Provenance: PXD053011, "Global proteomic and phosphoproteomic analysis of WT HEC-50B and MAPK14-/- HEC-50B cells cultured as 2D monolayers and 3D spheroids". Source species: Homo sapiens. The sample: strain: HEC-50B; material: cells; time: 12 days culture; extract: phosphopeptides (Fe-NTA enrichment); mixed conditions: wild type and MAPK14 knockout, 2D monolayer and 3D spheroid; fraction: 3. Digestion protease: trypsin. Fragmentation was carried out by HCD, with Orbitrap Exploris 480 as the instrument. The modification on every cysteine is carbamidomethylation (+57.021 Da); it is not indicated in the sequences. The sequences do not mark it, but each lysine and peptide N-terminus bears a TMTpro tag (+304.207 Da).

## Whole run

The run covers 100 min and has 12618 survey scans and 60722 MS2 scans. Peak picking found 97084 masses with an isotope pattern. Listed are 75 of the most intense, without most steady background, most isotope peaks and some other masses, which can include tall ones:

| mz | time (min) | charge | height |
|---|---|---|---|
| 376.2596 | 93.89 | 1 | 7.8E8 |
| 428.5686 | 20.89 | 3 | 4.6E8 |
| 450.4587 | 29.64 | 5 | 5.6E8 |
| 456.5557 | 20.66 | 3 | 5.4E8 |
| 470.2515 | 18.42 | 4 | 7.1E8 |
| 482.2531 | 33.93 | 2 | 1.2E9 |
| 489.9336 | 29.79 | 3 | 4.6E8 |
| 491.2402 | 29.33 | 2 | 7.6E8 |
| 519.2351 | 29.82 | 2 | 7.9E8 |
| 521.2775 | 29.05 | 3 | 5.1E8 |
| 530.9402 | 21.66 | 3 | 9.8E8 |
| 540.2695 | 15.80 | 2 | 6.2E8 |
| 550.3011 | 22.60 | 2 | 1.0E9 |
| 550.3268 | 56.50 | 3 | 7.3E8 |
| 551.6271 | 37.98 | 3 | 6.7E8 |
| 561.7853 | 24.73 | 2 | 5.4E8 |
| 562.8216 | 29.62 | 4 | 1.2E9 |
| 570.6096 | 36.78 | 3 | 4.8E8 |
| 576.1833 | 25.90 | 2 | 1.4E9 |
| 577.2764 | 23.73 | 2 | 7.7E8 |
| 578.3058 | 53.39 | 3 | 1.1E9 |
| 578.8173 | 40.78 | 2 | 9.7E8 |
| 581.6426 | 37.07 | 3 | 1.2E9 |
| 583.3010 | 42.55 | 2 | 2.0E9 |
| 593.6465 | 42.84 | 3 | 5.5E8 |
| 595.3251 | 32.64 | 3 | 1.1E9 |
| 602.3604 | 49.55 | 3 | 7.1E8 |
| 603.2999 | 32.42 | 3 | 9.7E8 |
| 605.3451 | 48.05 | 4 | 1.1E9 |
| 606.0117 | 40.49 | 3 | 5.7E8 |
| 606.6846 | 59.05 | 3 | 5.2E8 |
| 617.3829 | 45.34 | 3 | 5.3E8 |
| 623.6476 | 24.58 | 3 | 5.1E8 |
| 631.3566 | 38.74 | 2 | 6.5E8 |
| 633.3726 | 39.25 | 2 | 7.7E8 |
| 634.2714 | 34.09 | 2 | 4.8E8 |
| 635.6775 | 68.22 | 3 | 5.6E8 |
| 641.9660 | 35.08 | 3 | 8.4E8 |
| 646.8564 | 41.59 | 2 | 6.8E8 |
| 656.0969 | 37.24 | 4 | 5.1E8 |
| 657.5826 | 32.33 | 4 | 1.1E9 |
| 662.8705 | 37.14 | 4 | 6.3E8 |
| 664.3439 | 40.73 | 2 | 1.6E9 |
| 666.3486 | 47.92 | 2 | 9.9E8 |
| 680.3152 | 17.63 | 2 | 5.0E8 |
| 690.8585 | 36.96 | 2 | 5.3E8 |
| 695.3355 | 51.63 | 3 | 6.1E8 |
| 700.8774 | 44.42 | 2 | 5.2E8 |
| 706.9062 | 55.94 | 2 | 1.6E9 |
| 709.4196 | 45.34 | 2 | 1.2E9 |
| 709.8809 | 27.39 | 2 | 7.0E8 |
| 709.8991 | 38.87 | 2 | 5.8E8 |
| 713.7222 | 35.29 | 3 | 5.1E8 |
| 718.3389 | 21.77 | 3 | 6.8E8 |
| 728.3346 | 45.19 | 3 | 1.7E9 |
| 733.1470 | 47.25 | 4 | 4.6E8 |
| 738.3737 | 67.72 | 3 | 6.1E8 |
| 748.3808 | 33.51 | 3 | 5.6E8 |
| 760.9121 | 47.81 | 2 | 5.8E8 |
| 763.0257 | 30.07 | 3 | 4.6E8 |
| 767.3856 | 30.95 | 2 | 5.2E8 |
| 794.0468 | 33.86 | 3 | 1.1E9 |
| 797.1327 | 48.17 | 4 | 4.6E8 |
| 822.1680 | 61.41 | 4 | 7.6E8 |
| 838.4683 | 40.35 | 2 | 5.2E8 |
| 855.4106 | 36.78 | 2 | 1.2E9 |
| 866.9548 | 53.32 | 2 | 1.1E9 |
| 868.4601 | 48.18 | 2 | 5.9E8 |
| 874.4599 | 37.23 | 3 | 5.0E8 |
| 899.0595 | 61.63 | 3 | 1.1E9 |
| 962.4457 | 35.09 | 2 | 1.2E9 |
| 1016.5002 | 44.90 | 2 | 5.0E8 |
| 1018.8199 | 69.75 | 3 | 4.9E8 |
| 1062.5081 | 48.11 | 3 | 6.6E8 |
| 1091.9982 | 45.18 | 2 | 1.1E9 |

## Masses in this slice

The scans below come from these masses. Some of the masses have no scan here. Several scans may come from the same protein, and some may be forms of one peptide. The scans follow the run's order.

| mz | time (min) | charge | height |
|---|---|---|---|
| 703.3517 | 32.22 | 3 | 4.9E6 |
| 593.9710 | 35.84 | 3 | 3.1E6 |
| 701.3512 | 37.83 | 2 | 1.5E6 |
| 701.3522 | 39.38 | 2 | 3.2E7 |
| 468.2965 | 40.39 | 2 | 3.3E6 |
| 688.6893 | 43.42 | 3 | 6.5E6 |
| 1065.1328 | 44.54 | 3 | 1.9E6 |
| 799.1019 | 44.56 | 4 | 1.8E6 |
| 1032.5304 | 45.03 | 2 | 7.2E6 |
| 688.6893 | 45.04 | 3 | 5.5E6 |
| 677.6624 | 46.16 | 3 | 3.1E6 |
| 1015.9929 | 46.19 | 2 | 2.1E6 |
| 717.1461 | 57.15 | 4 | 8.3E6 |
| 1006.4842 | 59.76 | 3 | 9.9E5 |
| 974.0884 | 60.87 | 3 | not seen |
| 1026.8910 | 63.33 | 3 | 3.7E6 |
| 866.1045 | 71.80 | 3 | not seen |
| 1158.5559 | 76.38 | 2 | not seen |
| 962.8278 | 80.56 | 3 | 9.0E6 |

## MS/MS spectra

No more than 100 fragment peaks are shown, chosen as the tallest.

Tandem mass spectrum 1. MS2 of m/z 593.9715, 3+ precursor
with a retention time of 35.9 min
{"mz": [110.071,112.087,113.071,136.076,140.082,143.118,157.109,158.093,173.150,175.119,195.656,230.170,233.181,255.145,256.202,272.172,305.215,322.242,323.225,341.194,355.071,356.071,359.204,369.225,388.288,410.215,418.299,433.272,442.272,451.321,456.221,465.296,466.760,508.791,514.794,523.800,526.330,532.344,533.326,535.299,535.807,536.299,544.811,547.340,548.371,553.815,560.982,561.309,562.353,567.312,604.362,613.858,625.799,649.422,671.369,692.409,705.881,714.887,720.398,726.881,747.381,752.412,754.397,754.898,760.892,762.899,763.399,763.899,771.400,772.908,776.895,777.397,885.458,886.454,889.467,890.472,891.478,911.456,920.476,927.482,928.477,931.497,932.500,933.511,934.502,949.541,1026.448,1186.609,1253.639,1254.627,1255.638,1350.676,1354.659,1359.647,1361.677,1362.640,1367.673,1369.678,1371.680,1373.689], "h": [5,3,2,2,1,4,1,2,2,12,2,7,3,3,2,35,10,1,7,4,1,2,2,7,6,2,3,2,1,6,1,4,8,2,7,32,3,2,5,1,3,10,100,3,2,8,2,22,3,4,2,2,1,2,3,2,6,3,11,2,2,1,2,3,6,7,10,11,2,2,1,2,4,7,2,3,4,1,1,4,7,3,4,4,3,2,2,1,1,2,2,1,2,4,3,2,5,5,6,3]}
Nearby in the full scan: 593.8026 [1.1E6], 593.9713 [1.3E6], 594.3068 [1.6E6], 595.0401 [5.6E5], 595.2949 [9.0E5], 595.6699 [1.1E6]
Call: LESCKDS(ph)PR [probable]
From: Myosin light chain kinase, smooth muscle (MYLK, Q15746)
What each peak is: {"175.12": "y1", "272.17": "y2", "418.30": "b1", "547.34": "b2", "613.86": "b5++", "671.37": "b6++", "157.11": "y1-H2O", "158.09": "y1-NH3", "255.15": "y2-NH3", "341.19": "y3-H3PO4", "456.22": "y4-H3PO4", "705.88": "b7-H3PO4++", "561.31": "precursor-H3PO4+++", "112.09": "immonium R-NH3", "305.22": "tag ion"}

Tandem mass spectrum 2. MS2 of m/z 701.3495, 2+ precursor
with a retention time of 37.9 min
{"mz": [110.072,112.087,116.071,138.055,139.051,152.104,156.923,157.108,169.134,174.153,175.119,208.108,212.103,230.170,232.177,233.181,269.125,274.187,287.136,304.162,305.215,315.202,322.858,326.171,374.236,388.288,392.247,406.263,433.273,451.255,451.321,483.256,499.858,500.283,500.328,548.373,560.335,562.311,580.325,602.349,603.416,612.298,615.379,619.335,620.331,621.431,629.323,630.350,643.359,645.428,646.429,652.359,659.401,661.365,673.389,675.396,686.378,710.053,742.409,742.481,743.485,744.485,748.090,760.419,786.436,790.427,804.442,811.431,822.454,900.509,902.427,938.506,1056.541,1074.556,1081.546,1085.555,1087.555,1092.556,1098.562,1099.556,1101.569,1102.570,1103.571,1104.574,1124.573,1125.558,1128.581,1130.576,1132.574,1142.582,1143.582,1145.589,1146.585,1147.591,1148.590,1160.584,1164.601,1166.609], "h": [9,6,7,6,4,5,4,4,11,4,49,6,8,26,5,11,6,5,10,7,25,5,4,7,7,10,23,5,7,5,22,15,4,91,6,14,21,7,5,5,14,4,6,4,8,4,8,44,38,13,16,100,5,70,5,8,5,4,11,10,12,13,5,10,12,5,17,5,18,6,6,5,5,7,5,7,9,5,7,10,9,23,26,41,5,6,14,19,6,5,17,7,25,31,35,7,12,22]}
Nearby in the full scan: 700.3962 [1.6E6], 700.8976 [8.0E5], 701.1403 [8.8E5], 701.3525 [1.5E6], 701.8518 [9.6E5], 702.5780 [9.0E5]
Call: STS(ph)LEPVER [probable]
From: Actin filament-associated protein 1-like 2 (AFAP1L2, Q8N4X5)
What each peak is: {"175.12": "y1", "304.16": "y2", "500.28": "y4", "629.32": "y5", "742.41": "y6", "392.25": "b1", "902.43": "b5", "157.11": "y1-H2O", "287.14": "y2-NH3", "483.26": "y4-NH3", "612.30": "y5-NH3", "811.43": "y7-H3PO4", "562.31": "b3-H3PO4", "675.40": "b4-H3PO4", "804.44": "b5-H3PO4", "652.36": "precursor-H3PO4++", "326.17": "int(EPV)", "112.09": "immonium R-NH3", "305.22": "tag ion"}

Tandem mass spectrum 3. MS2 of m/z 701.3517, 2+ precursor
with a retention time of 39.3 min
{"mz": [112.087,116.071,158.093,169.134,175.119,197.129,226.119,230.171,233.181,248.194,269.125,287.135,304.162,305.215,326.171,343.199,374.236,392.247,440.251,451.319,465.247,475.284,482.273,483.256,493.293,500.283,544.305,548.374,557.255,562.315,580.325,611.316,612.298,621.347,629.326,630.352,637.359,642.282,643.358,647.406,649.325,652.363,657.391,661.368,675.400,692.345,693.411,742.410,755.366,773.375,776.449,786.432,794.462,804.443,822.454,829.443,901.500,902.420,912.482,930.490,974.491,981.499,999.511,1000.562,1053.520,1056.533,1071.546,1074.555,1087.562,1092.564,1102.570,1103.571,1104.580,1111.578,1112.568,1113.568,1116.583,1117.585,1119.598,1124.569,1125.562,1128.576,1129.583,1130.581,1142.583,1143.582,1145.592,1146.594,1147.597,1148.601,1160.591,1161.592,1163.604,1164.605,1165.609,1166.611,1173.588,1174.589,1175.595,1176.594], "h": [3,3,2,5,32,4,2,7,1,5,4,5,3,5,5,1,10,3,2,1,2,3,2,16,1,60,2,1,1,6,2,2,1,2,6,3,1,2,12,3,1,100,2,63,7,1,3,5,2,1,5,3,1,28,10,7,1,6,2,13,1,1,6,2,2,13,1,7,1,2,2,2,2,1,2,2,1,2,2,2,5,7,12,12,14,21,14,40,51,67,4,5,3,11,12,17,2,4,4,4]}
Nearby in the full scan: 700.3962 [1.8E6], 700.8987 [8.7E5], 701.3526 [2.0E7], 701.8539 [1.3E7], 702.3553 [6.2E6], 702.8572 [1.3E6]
The same precursor as scan 2. A modification may sit on another residue here, which would move the fragments between the two sites. Shared peaks include that scan's b5, y1, y2, y4, y5 and y6.
Call: S(ph)TSLEPVER [favoured]; STS(ph)LEPVER [outside chance]; ST(ph)SLEPVER [outside chance]
These differ only in where the modification sits.
From: Actin filament-associated protein 1-like 2 (AFAP1L2, Q8N4X5)
What each peak is for the first candidate: {"175.12": "y1", "304.16": "y2", "500.28": "y4", "629.33": "y5", "742.41": "y6", "829.44": "y7", "930.49": "y8", "773.38": "b4", "902.42": "b5", "158.09": "y1-NH3", "287.14": "y2-NH3", "482.27": "y4-H2O", "483.26": "y4-NH3", "611.32": "y5-H2O", "612.30": "y5-NH3", "912.48": "y8-H2O", "475.28": "b2-H3PO4", "562.32": "b3-H3PO4", "642.28": "b3-H2O", "675.40": "b4-H3PO4", "755.37": "b4-H2O", "804.44": "b5-H3PO4", "901.50": "b6-H3PO4", "1000.56": "b7-H3PO4", "652.36": "precursor-H3PO4++", "692.35": "precursor-H2O++", "326.17": "int(EPV)", "112.09": "immonium R-NH3", "305.22": "tag ion"}

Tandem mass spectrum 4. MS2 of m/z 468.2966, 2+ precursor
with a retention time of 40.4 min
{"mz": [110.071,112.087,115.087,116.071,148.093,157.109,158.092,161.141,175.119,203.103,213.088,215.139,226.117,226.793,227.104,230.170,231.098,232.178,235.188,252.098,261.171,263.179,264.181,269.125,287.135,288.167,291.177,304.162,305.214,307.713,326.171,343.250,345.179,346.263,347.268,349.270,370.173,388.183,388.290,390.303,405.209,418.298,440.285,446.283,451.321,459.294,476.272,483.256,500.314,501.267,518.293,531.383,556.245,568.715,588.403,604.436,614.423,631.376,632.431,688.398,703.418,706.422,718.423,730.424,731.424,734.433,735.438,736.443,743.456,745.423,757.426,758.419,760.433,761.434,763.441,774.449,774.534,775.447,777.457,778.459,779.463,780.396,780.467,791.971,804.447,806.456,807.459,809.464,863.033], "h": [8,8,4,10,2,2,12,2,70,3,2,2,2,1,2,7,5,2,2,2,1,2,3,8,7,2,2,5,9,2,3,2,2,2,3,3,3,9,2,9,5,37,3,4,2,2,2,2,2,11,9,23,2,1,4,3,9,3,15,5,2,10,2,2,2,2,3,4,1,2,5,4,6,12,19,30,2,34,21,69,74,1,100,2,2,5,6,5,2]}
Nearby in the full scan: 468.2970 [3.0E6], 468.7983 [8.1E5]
Call: unassigned

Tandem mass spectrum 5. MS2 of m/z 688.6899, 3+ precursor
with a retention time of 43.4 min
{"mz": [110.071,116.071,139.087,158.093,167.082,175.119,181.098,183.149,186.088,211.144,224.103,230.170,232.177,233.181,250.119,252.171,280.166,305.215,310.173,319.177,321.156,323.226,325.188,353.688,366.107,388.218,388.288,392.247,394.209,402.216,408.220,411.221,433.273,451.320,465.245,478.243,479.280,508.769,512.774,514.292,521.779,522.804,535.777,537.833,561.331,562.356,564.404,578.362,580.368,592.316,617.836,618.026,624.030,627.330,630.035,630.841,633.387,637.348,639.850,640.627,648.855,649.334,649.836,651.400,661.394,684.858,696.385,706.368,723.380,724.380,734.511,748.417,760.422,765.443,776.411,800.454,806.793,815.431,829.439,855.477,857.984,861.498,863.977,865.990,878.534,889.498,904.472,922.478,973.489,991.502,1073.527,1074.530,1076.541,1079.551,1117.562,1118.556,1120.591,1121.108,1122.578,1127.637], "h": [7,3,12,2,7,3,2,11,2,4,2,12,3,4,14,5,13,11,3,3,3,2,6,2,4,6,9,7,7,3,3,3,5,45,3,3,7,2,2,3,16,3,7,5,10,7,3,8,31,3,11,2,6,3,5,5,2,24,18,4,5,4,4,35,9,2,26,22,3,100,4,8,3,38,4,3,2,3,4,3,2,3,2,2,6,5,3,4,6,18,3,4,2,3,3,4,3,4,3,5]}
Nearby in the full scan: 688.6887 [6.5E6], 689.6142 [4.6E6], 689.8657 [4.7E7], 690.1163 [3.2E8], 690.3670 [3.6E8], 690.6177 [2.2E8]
Call: SSTGSPTS(ph)PLNAEK [secure]
From: Myosin light chain kinase, smooth muscle (MYLK, Q15746)
What each peak is: {"451.32": "y1", "580.37": "y2", "651.40": "y3", "765.44": "y4", "878.53": "y5", "392.25": "b1", "479.28": "b2", "637.35": "b4", "724.38": "b5", "922.48": "b7", "562.36": "y2-H2O", "633.39": "y3-H2O", "748.42": "y4-NH3", "861.50": "y5-NH3", "522.80": "y7-H3PO4++", "706.37": "b5-H2O", "904.47": "b7-H2O", "991.50": "b8-H3PO4", "696.39": "a5", "158.09": "int(NA-CO)", "183.15": "int(PL-CO)", "186.09": "int(NA)", "211.14": "int(PL)", "325.19": "int(PLN)", "366.11": "int(PTS(ph))", "305.22": "tag ion"}

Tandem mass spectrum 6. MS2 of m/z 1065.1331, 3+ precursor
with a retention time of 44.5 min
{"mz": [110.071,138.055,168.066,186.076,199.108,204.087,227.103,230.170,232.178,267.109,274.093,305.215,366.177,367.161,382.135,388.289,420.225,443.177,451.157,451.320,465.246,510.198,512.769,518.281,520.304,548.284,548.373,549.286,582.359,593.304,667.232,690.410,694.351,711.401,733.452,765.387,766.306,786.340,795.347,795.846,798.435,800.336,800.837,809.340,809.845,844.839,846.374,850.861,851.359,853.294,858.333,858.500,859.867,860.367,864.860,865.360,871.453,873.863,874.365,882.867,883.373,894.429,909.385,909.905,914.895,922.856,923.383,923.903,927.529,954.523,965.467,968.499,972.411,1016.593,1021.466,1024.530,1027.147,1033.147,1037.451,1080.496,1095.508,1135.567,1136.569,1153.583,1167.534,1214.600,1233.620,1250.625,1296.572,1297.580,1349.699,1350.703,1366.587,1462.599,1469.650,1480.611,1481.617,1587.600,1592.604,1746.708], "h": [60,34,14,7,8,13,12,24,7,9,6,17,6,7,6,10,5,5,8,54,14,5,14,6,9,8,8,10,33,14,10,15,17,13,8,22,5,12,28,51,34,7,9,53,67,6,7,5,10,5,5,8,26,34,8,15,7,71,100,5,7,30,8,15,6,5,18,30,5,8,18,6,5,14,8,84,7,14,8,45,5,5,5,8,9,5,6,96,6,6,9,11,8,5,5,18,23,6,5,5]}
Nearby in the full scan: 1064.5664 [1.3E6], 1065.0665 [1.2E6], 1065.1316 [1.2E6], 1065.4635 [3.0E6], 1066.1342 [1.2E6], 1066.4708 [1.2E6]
Call: CQTAEADSES(ph)DHEVPEPESEMK [secure]
From: Condensin complex subunit 3 (NCAPG, Q9BPX3)
What each peak is: {"451.32": "y1", "582.36": "y2", "711.40": "y3", "798.44": "y4", "1024.53": "y6", "512.77": "y6++", "1153.58": "y7", "1250.63": "y8", "1349.70": "y9", "465.25": "b1", "593.30": "b2", "694.35": "b3", "765.39": "b4", "894.43": "b5", "965.47": "b6", "1080.50": "b7", "1167.53": "b8", "1296.57": "b9", "858.33": "b12++", "922.86": "b13++", "1135.57": "y7-H2O", "1480.61": "b11-H3PO4", "809.34": "b12-H3PO4++", "1746.71": "b13-H3PO4", "873.86": "b13-H3PO4++", "199.11": "int(PE-CO)", "227.10": "int(PE)", "267.11": "int(HE)", "366.18": "int(HEV)", "382.14": "int(DHE)", "443.18": "int(EPES)", "110.07": "immonium H", "305.22": "tag ion", "809.85": "b12-H3PO4++ 13C", "874.37": "b13-H3PO4++ 13C", "1136.57": "y7-H2O 13C", "1297.58": "b9 13C", "1350.70": "y9 13C", "1481.62": "b11-H3PO4 13C"}

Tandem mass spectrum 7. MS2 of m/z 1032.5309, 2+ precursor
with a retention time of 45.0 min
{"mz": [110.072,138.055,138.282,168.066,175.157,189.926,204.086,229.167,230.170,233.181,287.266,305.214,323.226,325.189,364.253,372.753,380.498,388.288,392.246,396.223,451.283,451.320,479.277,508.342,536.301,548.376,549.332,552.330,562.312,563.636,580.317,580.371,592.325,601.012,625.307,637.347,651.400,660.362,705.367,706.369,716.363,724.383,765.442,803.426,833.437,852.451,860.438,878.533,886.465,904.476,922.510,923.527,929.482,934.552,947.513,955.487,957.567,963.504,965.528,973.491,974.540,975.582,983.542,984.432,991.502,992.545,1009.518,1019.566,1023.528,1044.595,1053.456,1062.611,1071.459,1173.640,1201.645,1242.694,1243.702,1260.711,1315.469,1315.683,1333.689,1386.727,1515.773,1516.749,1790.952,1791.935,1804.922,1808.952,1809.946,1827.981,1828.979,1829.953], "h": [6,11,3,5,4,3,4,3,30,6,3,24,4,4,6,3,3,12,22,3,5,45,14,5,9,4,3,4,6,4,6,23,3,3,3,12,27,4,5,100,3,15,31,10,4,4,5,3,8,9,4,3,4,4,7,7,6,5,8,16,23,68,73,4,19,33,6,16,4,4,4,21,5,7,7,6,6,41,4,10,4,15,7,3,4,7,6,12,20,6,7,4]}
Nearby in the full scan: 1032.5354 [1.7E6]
The same neutral mass as scan 5, in a different charge state, but 2 min later. A modification may sit on another residue here, which would move the fragments between the two sites. Recurring here: scan 5's b1, b2, b4, y1, y3, y4 and y5.
Call: SSTGS(ph)PTSPLNAEK [probable]
From: Myosin light chain kinase, smooth muscle (MYLK, Q15746)
What each peak is: {"451.32": "y1", "651.40": "y3", "765.44": "y4", "878.53": "y5", "975.58": "y6", "1062.61": "y7", "1260.71": "y9", "392.25": "b1", "479.28": "b2", "637.35": "b4", "957.57": "y6-H2O", "1044.60": "y7-H2O", "1242.69": "y9-H2O", "562.31": "b3-H2O", "706.37": "b5-H3PO4", "803.43": "b6-H3PO4", "904.48": "b7-H3PO4", "984.43": "b7-H2O", "991.50": "b8-H3PO4", "1071.46": "b8-H2O", "1201.65": "b10-H3PO4", "1315.68": "b11-H3PO4", "1386.73": "b12-H3PO4", "1515.77": "b13-H3PO4", "364.25": "a1", "451.28": "a2", "552.33": "a3", "983.54": "precursor-H3PO4++", "1023.53": "precursor-H2O++", "325.19": "int(PLN)", "396.22": "int(PLNA)", "305.21": "tag ion", "1243.70": "y9-H2O 13C"}

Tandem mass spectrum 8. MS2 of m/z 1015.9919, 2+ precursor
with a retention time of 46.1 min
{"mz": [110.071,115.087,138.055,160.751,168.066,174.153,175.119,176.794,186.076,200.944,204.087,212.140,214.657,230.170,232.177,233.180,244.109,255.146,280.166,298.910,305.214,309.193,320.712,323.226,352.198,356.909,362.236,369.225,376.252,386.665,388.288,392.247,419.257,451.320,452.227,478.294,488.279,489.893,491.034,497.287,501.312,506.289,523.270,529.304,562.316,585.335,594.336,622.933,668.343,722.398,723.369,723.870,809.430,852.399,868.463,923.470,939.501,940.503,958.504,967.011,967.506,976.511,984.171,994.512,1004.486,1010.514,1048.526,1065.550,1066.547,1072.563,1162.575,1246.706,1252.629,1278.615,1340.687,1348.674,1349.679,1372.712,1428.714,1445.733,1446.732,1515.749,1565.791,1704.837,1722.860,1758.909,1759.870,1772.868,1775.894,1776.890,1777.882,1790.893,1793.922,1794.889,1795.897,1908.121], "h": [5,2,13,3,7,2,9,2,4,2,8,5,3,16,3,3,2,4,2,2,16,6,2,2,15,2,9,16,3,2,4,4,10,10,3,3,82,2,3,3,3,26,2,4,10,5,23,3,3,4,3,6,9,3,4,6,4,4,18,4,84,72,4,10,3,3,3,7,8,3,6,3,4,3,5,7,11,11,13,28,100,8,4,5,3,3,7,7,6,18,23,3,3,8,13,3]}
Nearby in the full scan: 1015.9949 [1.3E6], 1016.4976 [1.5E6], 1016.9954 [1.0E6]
Call: GGS(ph)PPWAANSQPQPPR [secure]
From: Myosin light chain kinase, smooth muscle (MYLK, Q15746)
What each peak is: {"175.12": "y1", "369.23": "y3", "497.29": "y4", "594.34": "y5", "722.40": "y6", "809.43": "y7", "923.47": "y8", "994.51": "y9", "1065.55": "y10", "1348.67": "y12", "1445.73": "y13", "723.37": "y13++", "362.24": "b1", "419.26": "b2", "255.15": "y2-NH3", "352.20": "y3-NH3", "976.51": "y9-H2O", "1048.53": "y10-NH3", "1428.71": "y13-NH3", "488.28": "b3-H3PO4", "585.34": "b4-H3PO4", "868.46": "b6-H3PO4", "939.50": "b7-H3PO4", "1758.91": "b15-H3PO4", "967.01": "precursor-H3PO4++", "452.23": "int(PPWA)", "523.27": "int(PPWAA)", "305.21": "tag ion", "940.50": "b7-H3PO4 13C", "1066.55": "y10 13C", "1349.68": "y12 13C"}

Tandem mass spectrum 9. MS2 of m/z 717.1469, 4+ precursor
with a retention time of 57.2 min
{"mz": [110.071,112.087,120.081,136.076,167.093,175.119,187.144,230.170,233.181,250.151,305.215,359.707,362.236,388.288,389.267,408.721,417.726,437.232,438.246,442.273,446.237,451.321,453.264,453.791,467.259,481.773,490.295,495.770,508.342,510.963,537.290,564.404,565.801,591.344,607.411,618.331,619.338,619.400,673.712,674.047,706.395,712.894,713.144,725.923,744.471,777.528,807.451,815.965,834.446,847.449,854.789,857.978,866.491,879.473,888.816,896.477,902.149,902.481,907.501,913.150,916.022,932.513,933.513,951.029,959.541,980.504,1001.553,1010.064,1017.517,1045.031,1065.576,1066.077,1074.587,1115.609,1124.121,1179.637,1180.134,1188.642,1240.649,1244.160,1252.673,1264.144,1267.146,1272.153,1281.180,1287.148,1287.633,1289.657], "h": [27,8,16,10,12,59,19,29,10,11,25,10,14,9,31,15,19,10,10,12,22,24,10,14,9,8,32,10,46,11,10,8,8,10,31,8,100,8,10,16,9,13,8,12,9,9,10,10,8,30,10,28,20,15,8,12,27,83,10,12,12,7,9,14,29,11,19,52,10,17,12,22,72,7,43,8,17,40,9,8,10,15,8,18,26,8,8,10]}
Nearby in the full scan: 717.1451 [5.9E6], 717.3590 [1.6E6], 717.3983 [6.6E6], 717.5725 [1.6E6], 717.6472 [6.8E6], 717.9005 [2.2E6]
Call: GQEVETSVTYYRLEEVAKR [secure]
From: Cytochrome b5 type B (CYB5B, O43169)
What each peak is: {"175.12": "y1", "777.53": "y4", "389.27": "y4++", "453.79": "y5++", "815.97": "y10++", "866.49": "y11++", "916.02": "y12++", "959.54": "y13++", "1010.06": "y14++", "673.71": "y14+++", "1074.59": "y15++", "1124.12": "y16++", "1188.64": "y17++", "1252.67": "y18++", "362.24": "b1", "490.30": "b2", "619.34": "b3", "847.45": "b5", "980.50": "b14++", "1045.03": "b15++", "725.92": "y9-NH3++", "807.45": "y10-NH3++", "857.98": "y11-NH3++", "951.03": "y13-NH3++", "1001.55": "y14-NH3++", "1065.58": "y15-H2O++", "1066.08": "y15-NH3++", "1115.61": "y16-NH3++", "1179.64": "y17-H2O++", "1180.13": "y17-NH3++", "1244.16": "y18-NH3++", "1017.52": "b7-H2O", "591.34": "a3", "712.89": "precursor-NH3++++", "112.09": "immonium R-NH3", "136.08": "immonium Y", "305.22": "tag ion", "674.05": "y14+++ 13C", "713.14": "precursor-NH3++++ 13C"}

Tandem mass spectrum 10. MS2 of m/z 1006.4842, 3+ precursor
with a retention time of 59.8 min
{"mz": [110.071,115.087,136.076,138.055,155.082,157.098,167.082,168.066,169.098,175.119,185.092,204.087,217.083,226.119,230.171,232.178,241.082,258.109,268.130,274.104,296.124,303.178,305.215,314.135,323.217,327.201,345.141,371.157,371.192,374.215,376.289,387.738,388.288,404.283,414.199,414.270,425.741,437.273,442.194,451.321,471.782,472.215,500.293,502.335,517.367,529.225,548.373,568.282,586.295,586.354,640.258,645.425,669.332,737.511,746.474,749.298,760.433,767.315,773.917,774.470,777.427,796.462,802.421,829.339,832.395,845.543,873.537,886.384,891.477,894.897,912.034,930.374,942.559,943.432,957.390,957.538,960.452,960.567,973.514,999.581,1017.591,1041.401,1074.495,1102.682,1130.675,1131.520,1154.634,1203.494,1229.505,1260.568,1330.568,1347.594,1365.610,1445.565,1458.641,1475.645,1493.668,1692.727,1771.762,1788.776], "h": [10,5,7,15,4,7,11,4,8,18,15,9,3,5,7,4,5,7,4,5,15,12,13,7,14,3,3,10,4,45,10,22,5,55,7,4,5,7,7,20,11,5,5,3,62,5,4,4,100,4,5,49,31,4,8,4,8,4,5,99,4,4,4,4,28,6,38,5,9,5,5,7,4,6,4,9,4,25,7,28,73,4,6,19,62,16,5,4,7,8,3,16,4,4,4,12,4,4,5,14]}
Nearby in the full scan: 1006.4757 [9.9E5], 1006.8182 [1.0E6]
Call: VIQEVSGLPSEGASEGNQYT(ph)PDAQR via the M+1 peak [secure]
From: Actin filament-associated protein 1-like 2 (AFAP1L2, Q8N4X5)
What each peak is: {"175.12": "y1", "303.18": "y2", "374.22": "y3", "586.30": "y5", "767.32": "y6", "930.37": "y7", "1229.51": "y10", "1445.57": "y12", "404.28": "b1", "517.37": "b2", "645.43": "b3", "774.47": "b4", "873.54": "b5", "960.57": "b6", "1017.59": "b7", "1130.68": "b8", "472.22": "y4-NH3", "568.28": "y5-H2O", "669.33": "y6-H3PO4", "749.30": "y6-H2O", "832.40": "y7-H3PO4", "960.45": "y8-H3PO4", "1041.40": "y8-NH3", "1074.50": "y9-H3PO4", "1131.52": "y10-H3PO4", "1260.57": "y11-H3PO4", "1347.59": "y12-H3PO4", "1475.65": "y14-H3PO4", "1788.78": "y17-H3PO4", "894.90": "y17-H3PO4++", "942.56": "b6-H2O", "999.58": "b7-H2O", "376.29": "a1", "746.47": "a4", "845.54": "a5", "1102.68": "a8", "157.10": "int(PS-CO)", "167.08": "int(PS-H2O)", "185.09": "int(PS)", "217.08": "int(SE)", "258.11": "int(QE)", "274.10": "int(SEG)", "296.12": "int(PSE-H2O)", "314.14": "int(PSE)", "345.14": "int(SEGA)", "371.16": "int(PSEG)", "371.19": "int(IQE)", "442.19": "int(PSEGA)", "529.23": "int(PSEGAS)", "136.08": "immonium Y", "305.22": "tag ion"}

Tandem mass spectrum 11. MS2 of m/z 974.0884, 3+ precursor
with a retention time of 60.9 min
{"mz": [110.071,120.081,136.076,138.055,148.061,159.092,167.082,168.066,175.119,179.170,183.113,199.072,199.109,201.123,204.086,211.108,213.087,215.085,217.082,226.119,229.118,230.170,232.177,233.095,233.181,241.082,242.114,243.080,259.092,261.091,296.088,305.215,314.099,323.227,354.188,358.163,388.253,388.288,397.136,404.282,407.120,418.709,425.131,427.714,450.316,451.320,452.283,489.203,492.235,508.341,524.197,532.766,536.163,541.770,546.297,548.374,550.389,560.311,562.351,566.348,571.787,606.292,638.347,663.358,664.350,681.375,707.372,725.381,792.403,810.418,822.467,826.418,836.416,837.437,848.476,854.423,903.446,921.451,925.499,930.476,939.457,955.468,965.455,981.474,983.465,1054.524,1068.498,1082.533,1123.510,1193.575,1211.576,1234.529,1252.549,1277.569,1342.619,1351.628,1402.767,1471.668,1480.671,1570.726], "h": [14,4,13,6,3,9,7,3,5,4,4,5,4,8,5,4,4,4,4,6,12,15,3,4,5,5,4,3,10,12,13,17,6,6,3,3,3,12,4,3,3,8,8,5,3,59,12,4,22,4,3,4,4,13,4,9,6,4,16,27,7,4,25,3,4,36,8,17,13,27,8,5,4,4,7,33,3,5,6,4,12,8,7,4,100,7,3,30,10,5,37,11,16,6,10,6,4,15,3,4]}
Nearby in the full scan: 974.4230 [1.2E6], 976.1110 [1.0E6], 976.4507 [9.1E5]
Call: FGESEEVEMEVES(ph)DEEDDK [secure]
From: Splicing factor 3A subunit 1 (SF3A1, Q15459)
What each peak is: {"451.32": "y1", "566.35": "y2", "681.38": "y3", "810.42": "y4", "939.46": "y5", "452.28": "b1", "638.35": "b3", "725.38": "b4", "854.42": "b5", "983.47": "b6", "1082.53": "b7", "1211.58": "b8", "1342.62": "b9", "1471.67": "b10", "1570.73": "b11", "663.36": "y3-H2O", "664.35": "y3-NH3", "792.40": "y4-H2O", "921.45": "y5-H2O", "1123.51": "y7-H3PO4", "1252.55": "y8-H3PO4", "1351.63": "y9-H3PO4", "1480.67": "y10-H3PO4", "707.37": "b4-H2O", "836.42": "b5-H2O", "965.46": "b6-H2O", "1193.58": "b8-H2O", "955.47": "a6", "199.07": "int(ES-H2O)", "201.12": "int(EV-CO)", "211.11": "int(EV-H2O)", "217.08": "int(ES)", "229.12": "int(EV)", "233.10": "int(EM-CO)", "241.08": "int(EE-H2O)", "243.08": "int(EM-H2O)", "259.09": "int(EE)", "261.09": "int(EM)", "358.16": "int(EEV)", "489.20": "int(EVEM)", "120.08": "immonium F", "305.22": "tag ion"}

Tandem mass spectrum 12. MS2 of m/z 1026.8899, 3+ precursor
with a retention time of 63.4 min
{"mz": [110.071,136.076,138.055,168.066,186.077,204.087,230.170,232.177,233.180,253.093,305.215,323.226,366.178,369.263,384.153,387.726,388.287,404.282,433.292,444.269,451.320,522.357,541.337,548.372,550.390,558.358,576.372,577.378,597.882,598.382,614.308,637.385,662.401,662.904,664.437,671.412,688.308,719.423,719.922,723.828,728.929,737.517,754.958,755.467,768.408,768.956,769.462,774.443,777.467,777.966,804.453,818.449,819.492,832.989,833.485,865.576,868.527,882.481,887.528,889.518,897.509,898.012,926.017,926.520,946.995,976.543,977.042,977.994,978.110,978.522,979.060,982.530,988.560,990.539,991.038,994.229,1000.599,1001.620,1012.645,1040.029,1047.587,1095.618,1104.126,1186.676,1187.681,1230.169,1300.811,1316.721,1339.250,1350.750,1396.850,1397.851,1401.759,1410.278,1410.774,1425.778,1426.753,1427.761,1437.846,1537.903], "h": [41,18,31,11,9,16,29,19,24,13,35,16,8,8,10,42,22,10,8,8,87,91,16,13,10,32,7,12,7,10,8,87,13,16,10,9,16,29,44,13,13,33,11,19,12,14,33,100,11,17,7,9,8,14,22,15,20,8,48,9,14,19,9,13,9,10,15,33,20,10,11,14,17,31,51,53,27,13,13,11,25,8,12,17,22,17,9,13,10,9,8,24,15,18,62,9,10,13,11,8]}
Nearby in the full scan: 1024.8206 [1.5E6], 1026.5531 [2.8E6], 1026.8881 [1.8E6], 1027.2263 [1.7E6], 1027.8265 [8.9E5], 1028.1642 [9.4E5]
Call: KQFS(ph)LENVQEGEILHDAK via the M+1 peak [secure]
From: NEDD4-binding protein 1 (N4BP1, O75113)
What each peak is: {"451.32": "y1", "522.36": "y2", "637.39": "y3", "774.44": "y4", "387.73": "y4++", "887.53": "y5", "444.27": "y5++", "1186.68": "y8", "737.52": "b1", "369.26": "b1++", "865.58": "b2", "433.29": "b2++", "1012.65": "b3", "768.41": "b7++", "1425.78": "y10-H2O", "1426.75": "y10-NH3", "541.34": "b4-H3PO4++", "597.88": "b5-H3PO4++", "662.40": "b6-H3PO4++", "1437.85": "b7-H3PO4", "719.42": "b7-H3PO4++", "768.96": "b8-H3PO4++", "832.99": "b9-H3PO4++", "897.51": "b10-H3PO4++", "926.02": "b11-H3PO4++", "990.54": "b12-H3PO4++", "366.18": "int(LHD)", "110.07": "immonium H", "305.22": "tag ion", "598.38": "b5-H3PO4++ 13C", "662.90": "b6-H3PO4++ 13C", "719.92": "b7-H3PO4++ 13C", "769.46": "b8-H3PO4++ 13C", "833.49": "b9-H3PO4++ 13C", "898.01": "b10-H3PO4++ 13C", "926.52": "b11-H3PO4++ 13C", "991.04": "b12-H3PO4++ 13C", "1187.68": "y8 13C", "1427.76": "y10-NH3 13C"}

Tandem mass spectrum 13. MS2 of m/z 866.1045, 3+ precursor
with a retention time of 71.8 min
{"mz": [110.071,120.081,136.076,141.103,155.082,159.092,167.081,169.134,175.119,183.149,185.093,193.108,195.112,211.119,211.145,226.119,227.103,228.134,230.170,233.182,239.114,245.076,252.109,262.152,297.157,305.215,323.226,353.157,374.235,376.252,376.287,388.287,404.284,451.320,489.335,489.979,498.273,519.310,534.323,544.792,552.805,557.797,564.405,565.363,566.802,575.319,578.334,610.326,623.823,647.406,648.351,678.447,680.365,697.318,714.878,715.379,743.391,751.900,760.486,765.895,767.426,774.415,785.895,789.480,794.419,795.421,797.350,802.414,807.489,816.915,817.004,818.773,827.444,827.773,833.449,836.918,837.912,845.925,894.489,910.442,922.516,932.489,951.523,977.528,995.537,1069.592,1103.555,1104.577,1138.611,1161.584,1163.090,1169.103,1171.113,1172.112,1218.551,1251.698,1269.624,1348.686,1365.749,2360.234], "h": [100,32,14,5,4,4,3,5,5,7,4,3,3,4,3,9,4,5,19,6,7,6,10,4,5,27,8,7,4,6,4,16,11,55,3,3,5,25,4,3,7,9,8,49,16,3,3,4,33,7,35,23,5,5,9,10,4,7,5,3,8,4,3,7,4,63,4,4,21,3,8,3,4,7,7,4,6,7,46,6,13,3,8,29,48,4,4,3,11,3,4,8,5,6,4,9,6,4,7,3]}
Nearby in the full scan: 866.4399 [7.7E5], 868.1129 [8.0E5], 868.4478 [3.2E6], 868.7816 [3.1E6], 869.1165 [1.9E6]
Call: VDEFVTHNLS(ph)FDEINK via the M+1 peak [secure]
From: Alcohol dehydrogenase class-3 (ADH5, P11766)
What each peak is: {"451.32": "y1", "565.36": "y2", "678.45": "y3", "807.49": "y4", "922.52": "y5", "1069.59": "y6", "404.28": "b1", "519.31": "b2", "648.35": "b3", "795.42": "b4", "894.49": "b5", "995.54": "b6", "566.80": "b7++", "623.82": "b8++", "680.37": "b9++", "789.48": "y4-H2O", "1138.61": "y7-H3PO4", "1251.70": "y8-H3PO4", "751.90": "y10-H3PO4++", "977.53": "b6-H2O", "557.80": "b7-H2O++", "714.88": "b10-H3PO4++", "845.93": "b12-H3PO4++", "910.44": "b13-H3PO4++", "376.29": "a1", "767.43": "a4", "211.12": "int(TH-CO)", "228.13": "int(NL)", "239.11": "int(TH)", "245.08": "int(DE)", "252.11": "int(HN)", "353.16": "int(THN)", "110.07": "immonium H", "120.08": "immonium F", "305.22": "tag ion", "715.38": "b10-H3PO4++ 13C"}

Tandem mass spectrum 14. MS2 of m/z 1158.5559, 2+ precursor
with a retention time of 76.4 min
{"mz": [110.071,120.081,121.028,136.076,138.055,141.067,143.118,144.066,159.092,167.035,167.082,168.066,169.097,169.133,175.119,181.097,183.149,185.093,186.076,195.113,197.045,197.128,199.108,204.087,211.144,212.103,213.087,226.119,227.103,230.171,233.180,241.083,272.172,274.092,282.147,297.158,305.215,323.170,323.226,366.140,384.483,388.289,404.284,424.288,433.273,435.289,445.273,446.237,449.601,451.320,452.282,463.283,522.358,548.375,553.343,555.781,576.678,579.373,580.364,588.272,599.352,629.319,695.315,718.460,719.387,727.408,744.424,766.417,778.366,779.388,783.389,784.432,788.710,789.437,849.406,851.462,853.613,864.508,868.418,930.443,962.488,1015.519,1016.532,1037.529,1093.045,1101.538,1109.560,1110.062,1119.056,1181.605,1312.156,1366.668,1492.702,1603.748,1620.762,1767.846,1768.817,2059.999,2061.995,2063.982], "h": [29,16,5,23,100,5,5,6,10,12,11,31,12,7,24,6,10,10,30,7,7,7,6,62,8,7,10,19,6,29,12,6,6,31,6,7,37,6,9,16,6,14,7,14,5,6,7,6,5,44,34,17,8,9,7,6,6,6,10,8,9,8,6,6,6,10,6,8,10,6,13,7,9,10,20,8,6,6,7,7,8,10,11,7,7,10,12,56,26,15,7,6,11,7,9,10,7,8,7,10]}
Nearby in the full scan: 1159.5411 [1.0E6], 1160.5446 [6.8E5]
Call: SAPYQWPS(ph)PEAGIELMR [probable]
From: Actin filament-associated protein 1-like 2 (AFAP1L2, Q8N4X5)
What each peak is: {"175.12": "y1", "789.44": "y7", "1015.52": "y9", "463.28": "b2", "851.46": "b5", "1037.53": "b6", "1768.82": "b13", "1181.61": "y11-H3PO4", "445.27": "b2-H2O", "435.29": "a2", "1109.56": "precursor-H3PO4++", "136.08": "immonium Y", "159.09": "immonium W", "305.22": "tag ion"}

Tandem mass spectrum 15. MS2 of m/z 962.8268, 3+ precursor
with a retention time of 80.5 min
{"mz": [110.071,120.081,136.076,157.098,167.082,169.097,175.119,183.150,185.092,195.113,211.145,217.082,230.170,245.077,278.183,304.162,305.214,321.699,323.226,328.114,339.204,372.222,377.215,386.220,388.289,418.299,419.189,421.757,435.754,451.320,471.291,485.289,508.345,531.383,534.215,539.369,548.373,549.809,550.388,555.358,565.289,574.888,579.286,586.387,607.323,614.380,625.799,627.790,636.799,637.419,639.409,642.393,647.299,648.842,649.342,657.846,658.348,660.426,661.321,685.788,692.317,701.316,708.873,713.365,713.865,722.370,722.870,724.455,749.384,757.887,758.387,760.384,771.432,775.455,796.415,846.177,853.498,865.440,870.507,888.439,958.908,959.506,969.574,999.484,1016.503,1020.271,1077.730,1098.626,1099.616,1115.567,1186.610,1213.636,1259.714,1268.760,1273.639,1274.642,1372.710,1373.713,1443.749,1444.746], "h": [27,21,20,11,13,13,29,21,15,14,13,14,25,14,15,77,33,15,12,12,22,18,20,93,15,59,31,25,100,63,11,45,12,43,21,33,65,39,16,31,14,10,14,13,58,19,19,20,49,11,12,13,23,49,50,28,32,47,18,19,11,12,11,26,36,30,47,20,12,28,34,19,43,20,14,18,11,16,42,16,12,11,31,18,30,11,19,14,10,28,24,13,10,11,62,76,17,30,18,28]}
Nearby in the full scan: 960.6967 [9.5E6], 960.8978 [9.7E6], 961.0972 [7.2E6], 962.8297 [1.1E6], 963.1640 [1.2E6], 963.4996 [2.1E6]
Call: IHSEVVEDTEAVSAVQQLLDDER [secure]
From: Serine dehydratase-like (SDSL, Q96GA7)
What each peak is: {"175.12": "y1", "304.16": "y2", "419.19": "y3", "534.22": "y4", "647.30": "y5", "760.38": "y6", "888.44": "y7", "1016.50": "y8", "1115.57": "y9", "1186.61": "y10", "1273.64": "y11", "1372.71": "y12", "418.30": "b1", "555.36": "b2", "278.18": "b2++", "642.39": "b3", "321.70": "b3++", "771.43": "b4", "386.22": "b4++", "870.51": "b5", "435.75": "b5++", "969.57": "b6", "485.29": "b6++", "549.81": "b7++", "1213.64": "b8", "607.32": "b8++", "657.85": "b9++", "722.37": "b10++", "757.89": "b11++", "999.48": "y8-NH3", "713.87": "y13-NH3++", "377.22": "b4-H2O++", "648.84": "b9-H2O++", "713.37": "b10-H2O++", "217.08": "int(SE)", "245.08": "int(ED)", "110.07": "immonium H", "305.21": "tag ion", "649.34": "b9-H2O++ 13C", "658.35": "b9++ 13C", "722.87": "b10++ 13C", "758.39": "b11++ 13C", "1274.64": "y11 13C"}

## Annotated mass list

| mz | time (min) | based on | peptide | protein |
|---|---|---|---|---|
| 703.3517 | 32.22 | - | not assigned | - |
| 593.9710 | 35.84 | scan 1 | LESCKDS(ph)PR | MYLK |
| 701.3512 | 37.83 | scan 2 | STS(ph)LEPVER | AFAP1L2 |
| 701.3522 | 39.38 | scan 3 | S(ph)TSLEPVER (site uncertain) | AFAP1L2 |
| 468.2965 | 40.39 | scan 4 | not assigned | - |
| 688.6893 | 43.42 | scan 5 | SSTGSPTS(ph)PLNAEK | MYLK |
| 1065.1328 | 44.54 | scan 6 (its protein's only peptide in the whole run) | CQTAEADSES(ph)DHEVPEPESEMK | NCAPG (rests on one peptide) |
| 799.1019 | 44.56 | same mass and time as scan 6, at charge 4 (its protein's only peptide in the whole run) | CQTAEADSES(ph)DHEVPEPESEMK | NCAPG (rests on one peptide) |
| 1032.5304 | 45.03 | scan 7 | SSTGS(ph)PTSPLNAEK | MYLK |
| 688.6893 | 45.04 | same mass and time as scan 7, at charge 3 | SSTGS(ph)PTSPLNAEK | MYLK |
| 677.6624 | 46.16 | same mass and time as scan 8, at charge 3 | GGS(ph)PPWAANSQPQPPR | MYLK |
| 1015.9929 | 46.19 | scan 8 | GGS(ph)PPWAANSQPQPPR | MYLK |
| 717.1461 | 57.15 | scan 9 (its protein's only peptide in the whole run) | GQEVETSVTYYRLEEVAKR | CYB5B (rests on one peptide) |
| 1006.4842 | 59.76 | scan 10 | VIQEVSGLPSEGASEGNQYT(ph)PDAQR via the M+1 peak | AFAP1L2 |
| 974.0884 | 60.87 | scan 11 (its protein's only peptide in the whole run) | FGESEEVEMEVES(ph)DEEDDK | SF3A1 (rests on one peptide) |
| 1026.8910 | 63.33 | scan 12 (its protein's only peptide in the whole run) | KQFS(ph)LENVQEGEILHDAK via the M+1 peak | N4BP1 (rests on one peptide) |
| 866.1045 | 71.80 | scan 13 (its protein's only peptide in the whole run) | VDEFVTHNLS(ph)FDEINK via the M+1 peak | ADH5 (rests on one peptide) |
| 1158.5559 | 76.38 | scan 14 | SAPYQWPS(ph)PEAGIELMR | AFAP1L2 |
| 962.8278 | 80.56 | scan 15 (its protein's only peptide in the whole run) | IHSEVVEDTEAVSAVQQLLDDER | SDSL (rests on one peptide) |

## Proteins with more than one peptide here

- Scans 1, 5, 7 and 8: 3 peptides of Myosin light chain kinase, smooth muscle (MYLK, Q15746). These scans cover residues 303-318, 322-330 and 1772-1785 of its 1914 residues.
- Scans 2, 3, 10 and 14: 3 peptides of Actin filament-associated protein 1-like 2 (AFAP1L2, Q8N4X5). These scans cover residues 158-174, 265-289 and 344-352 of its 818 residues.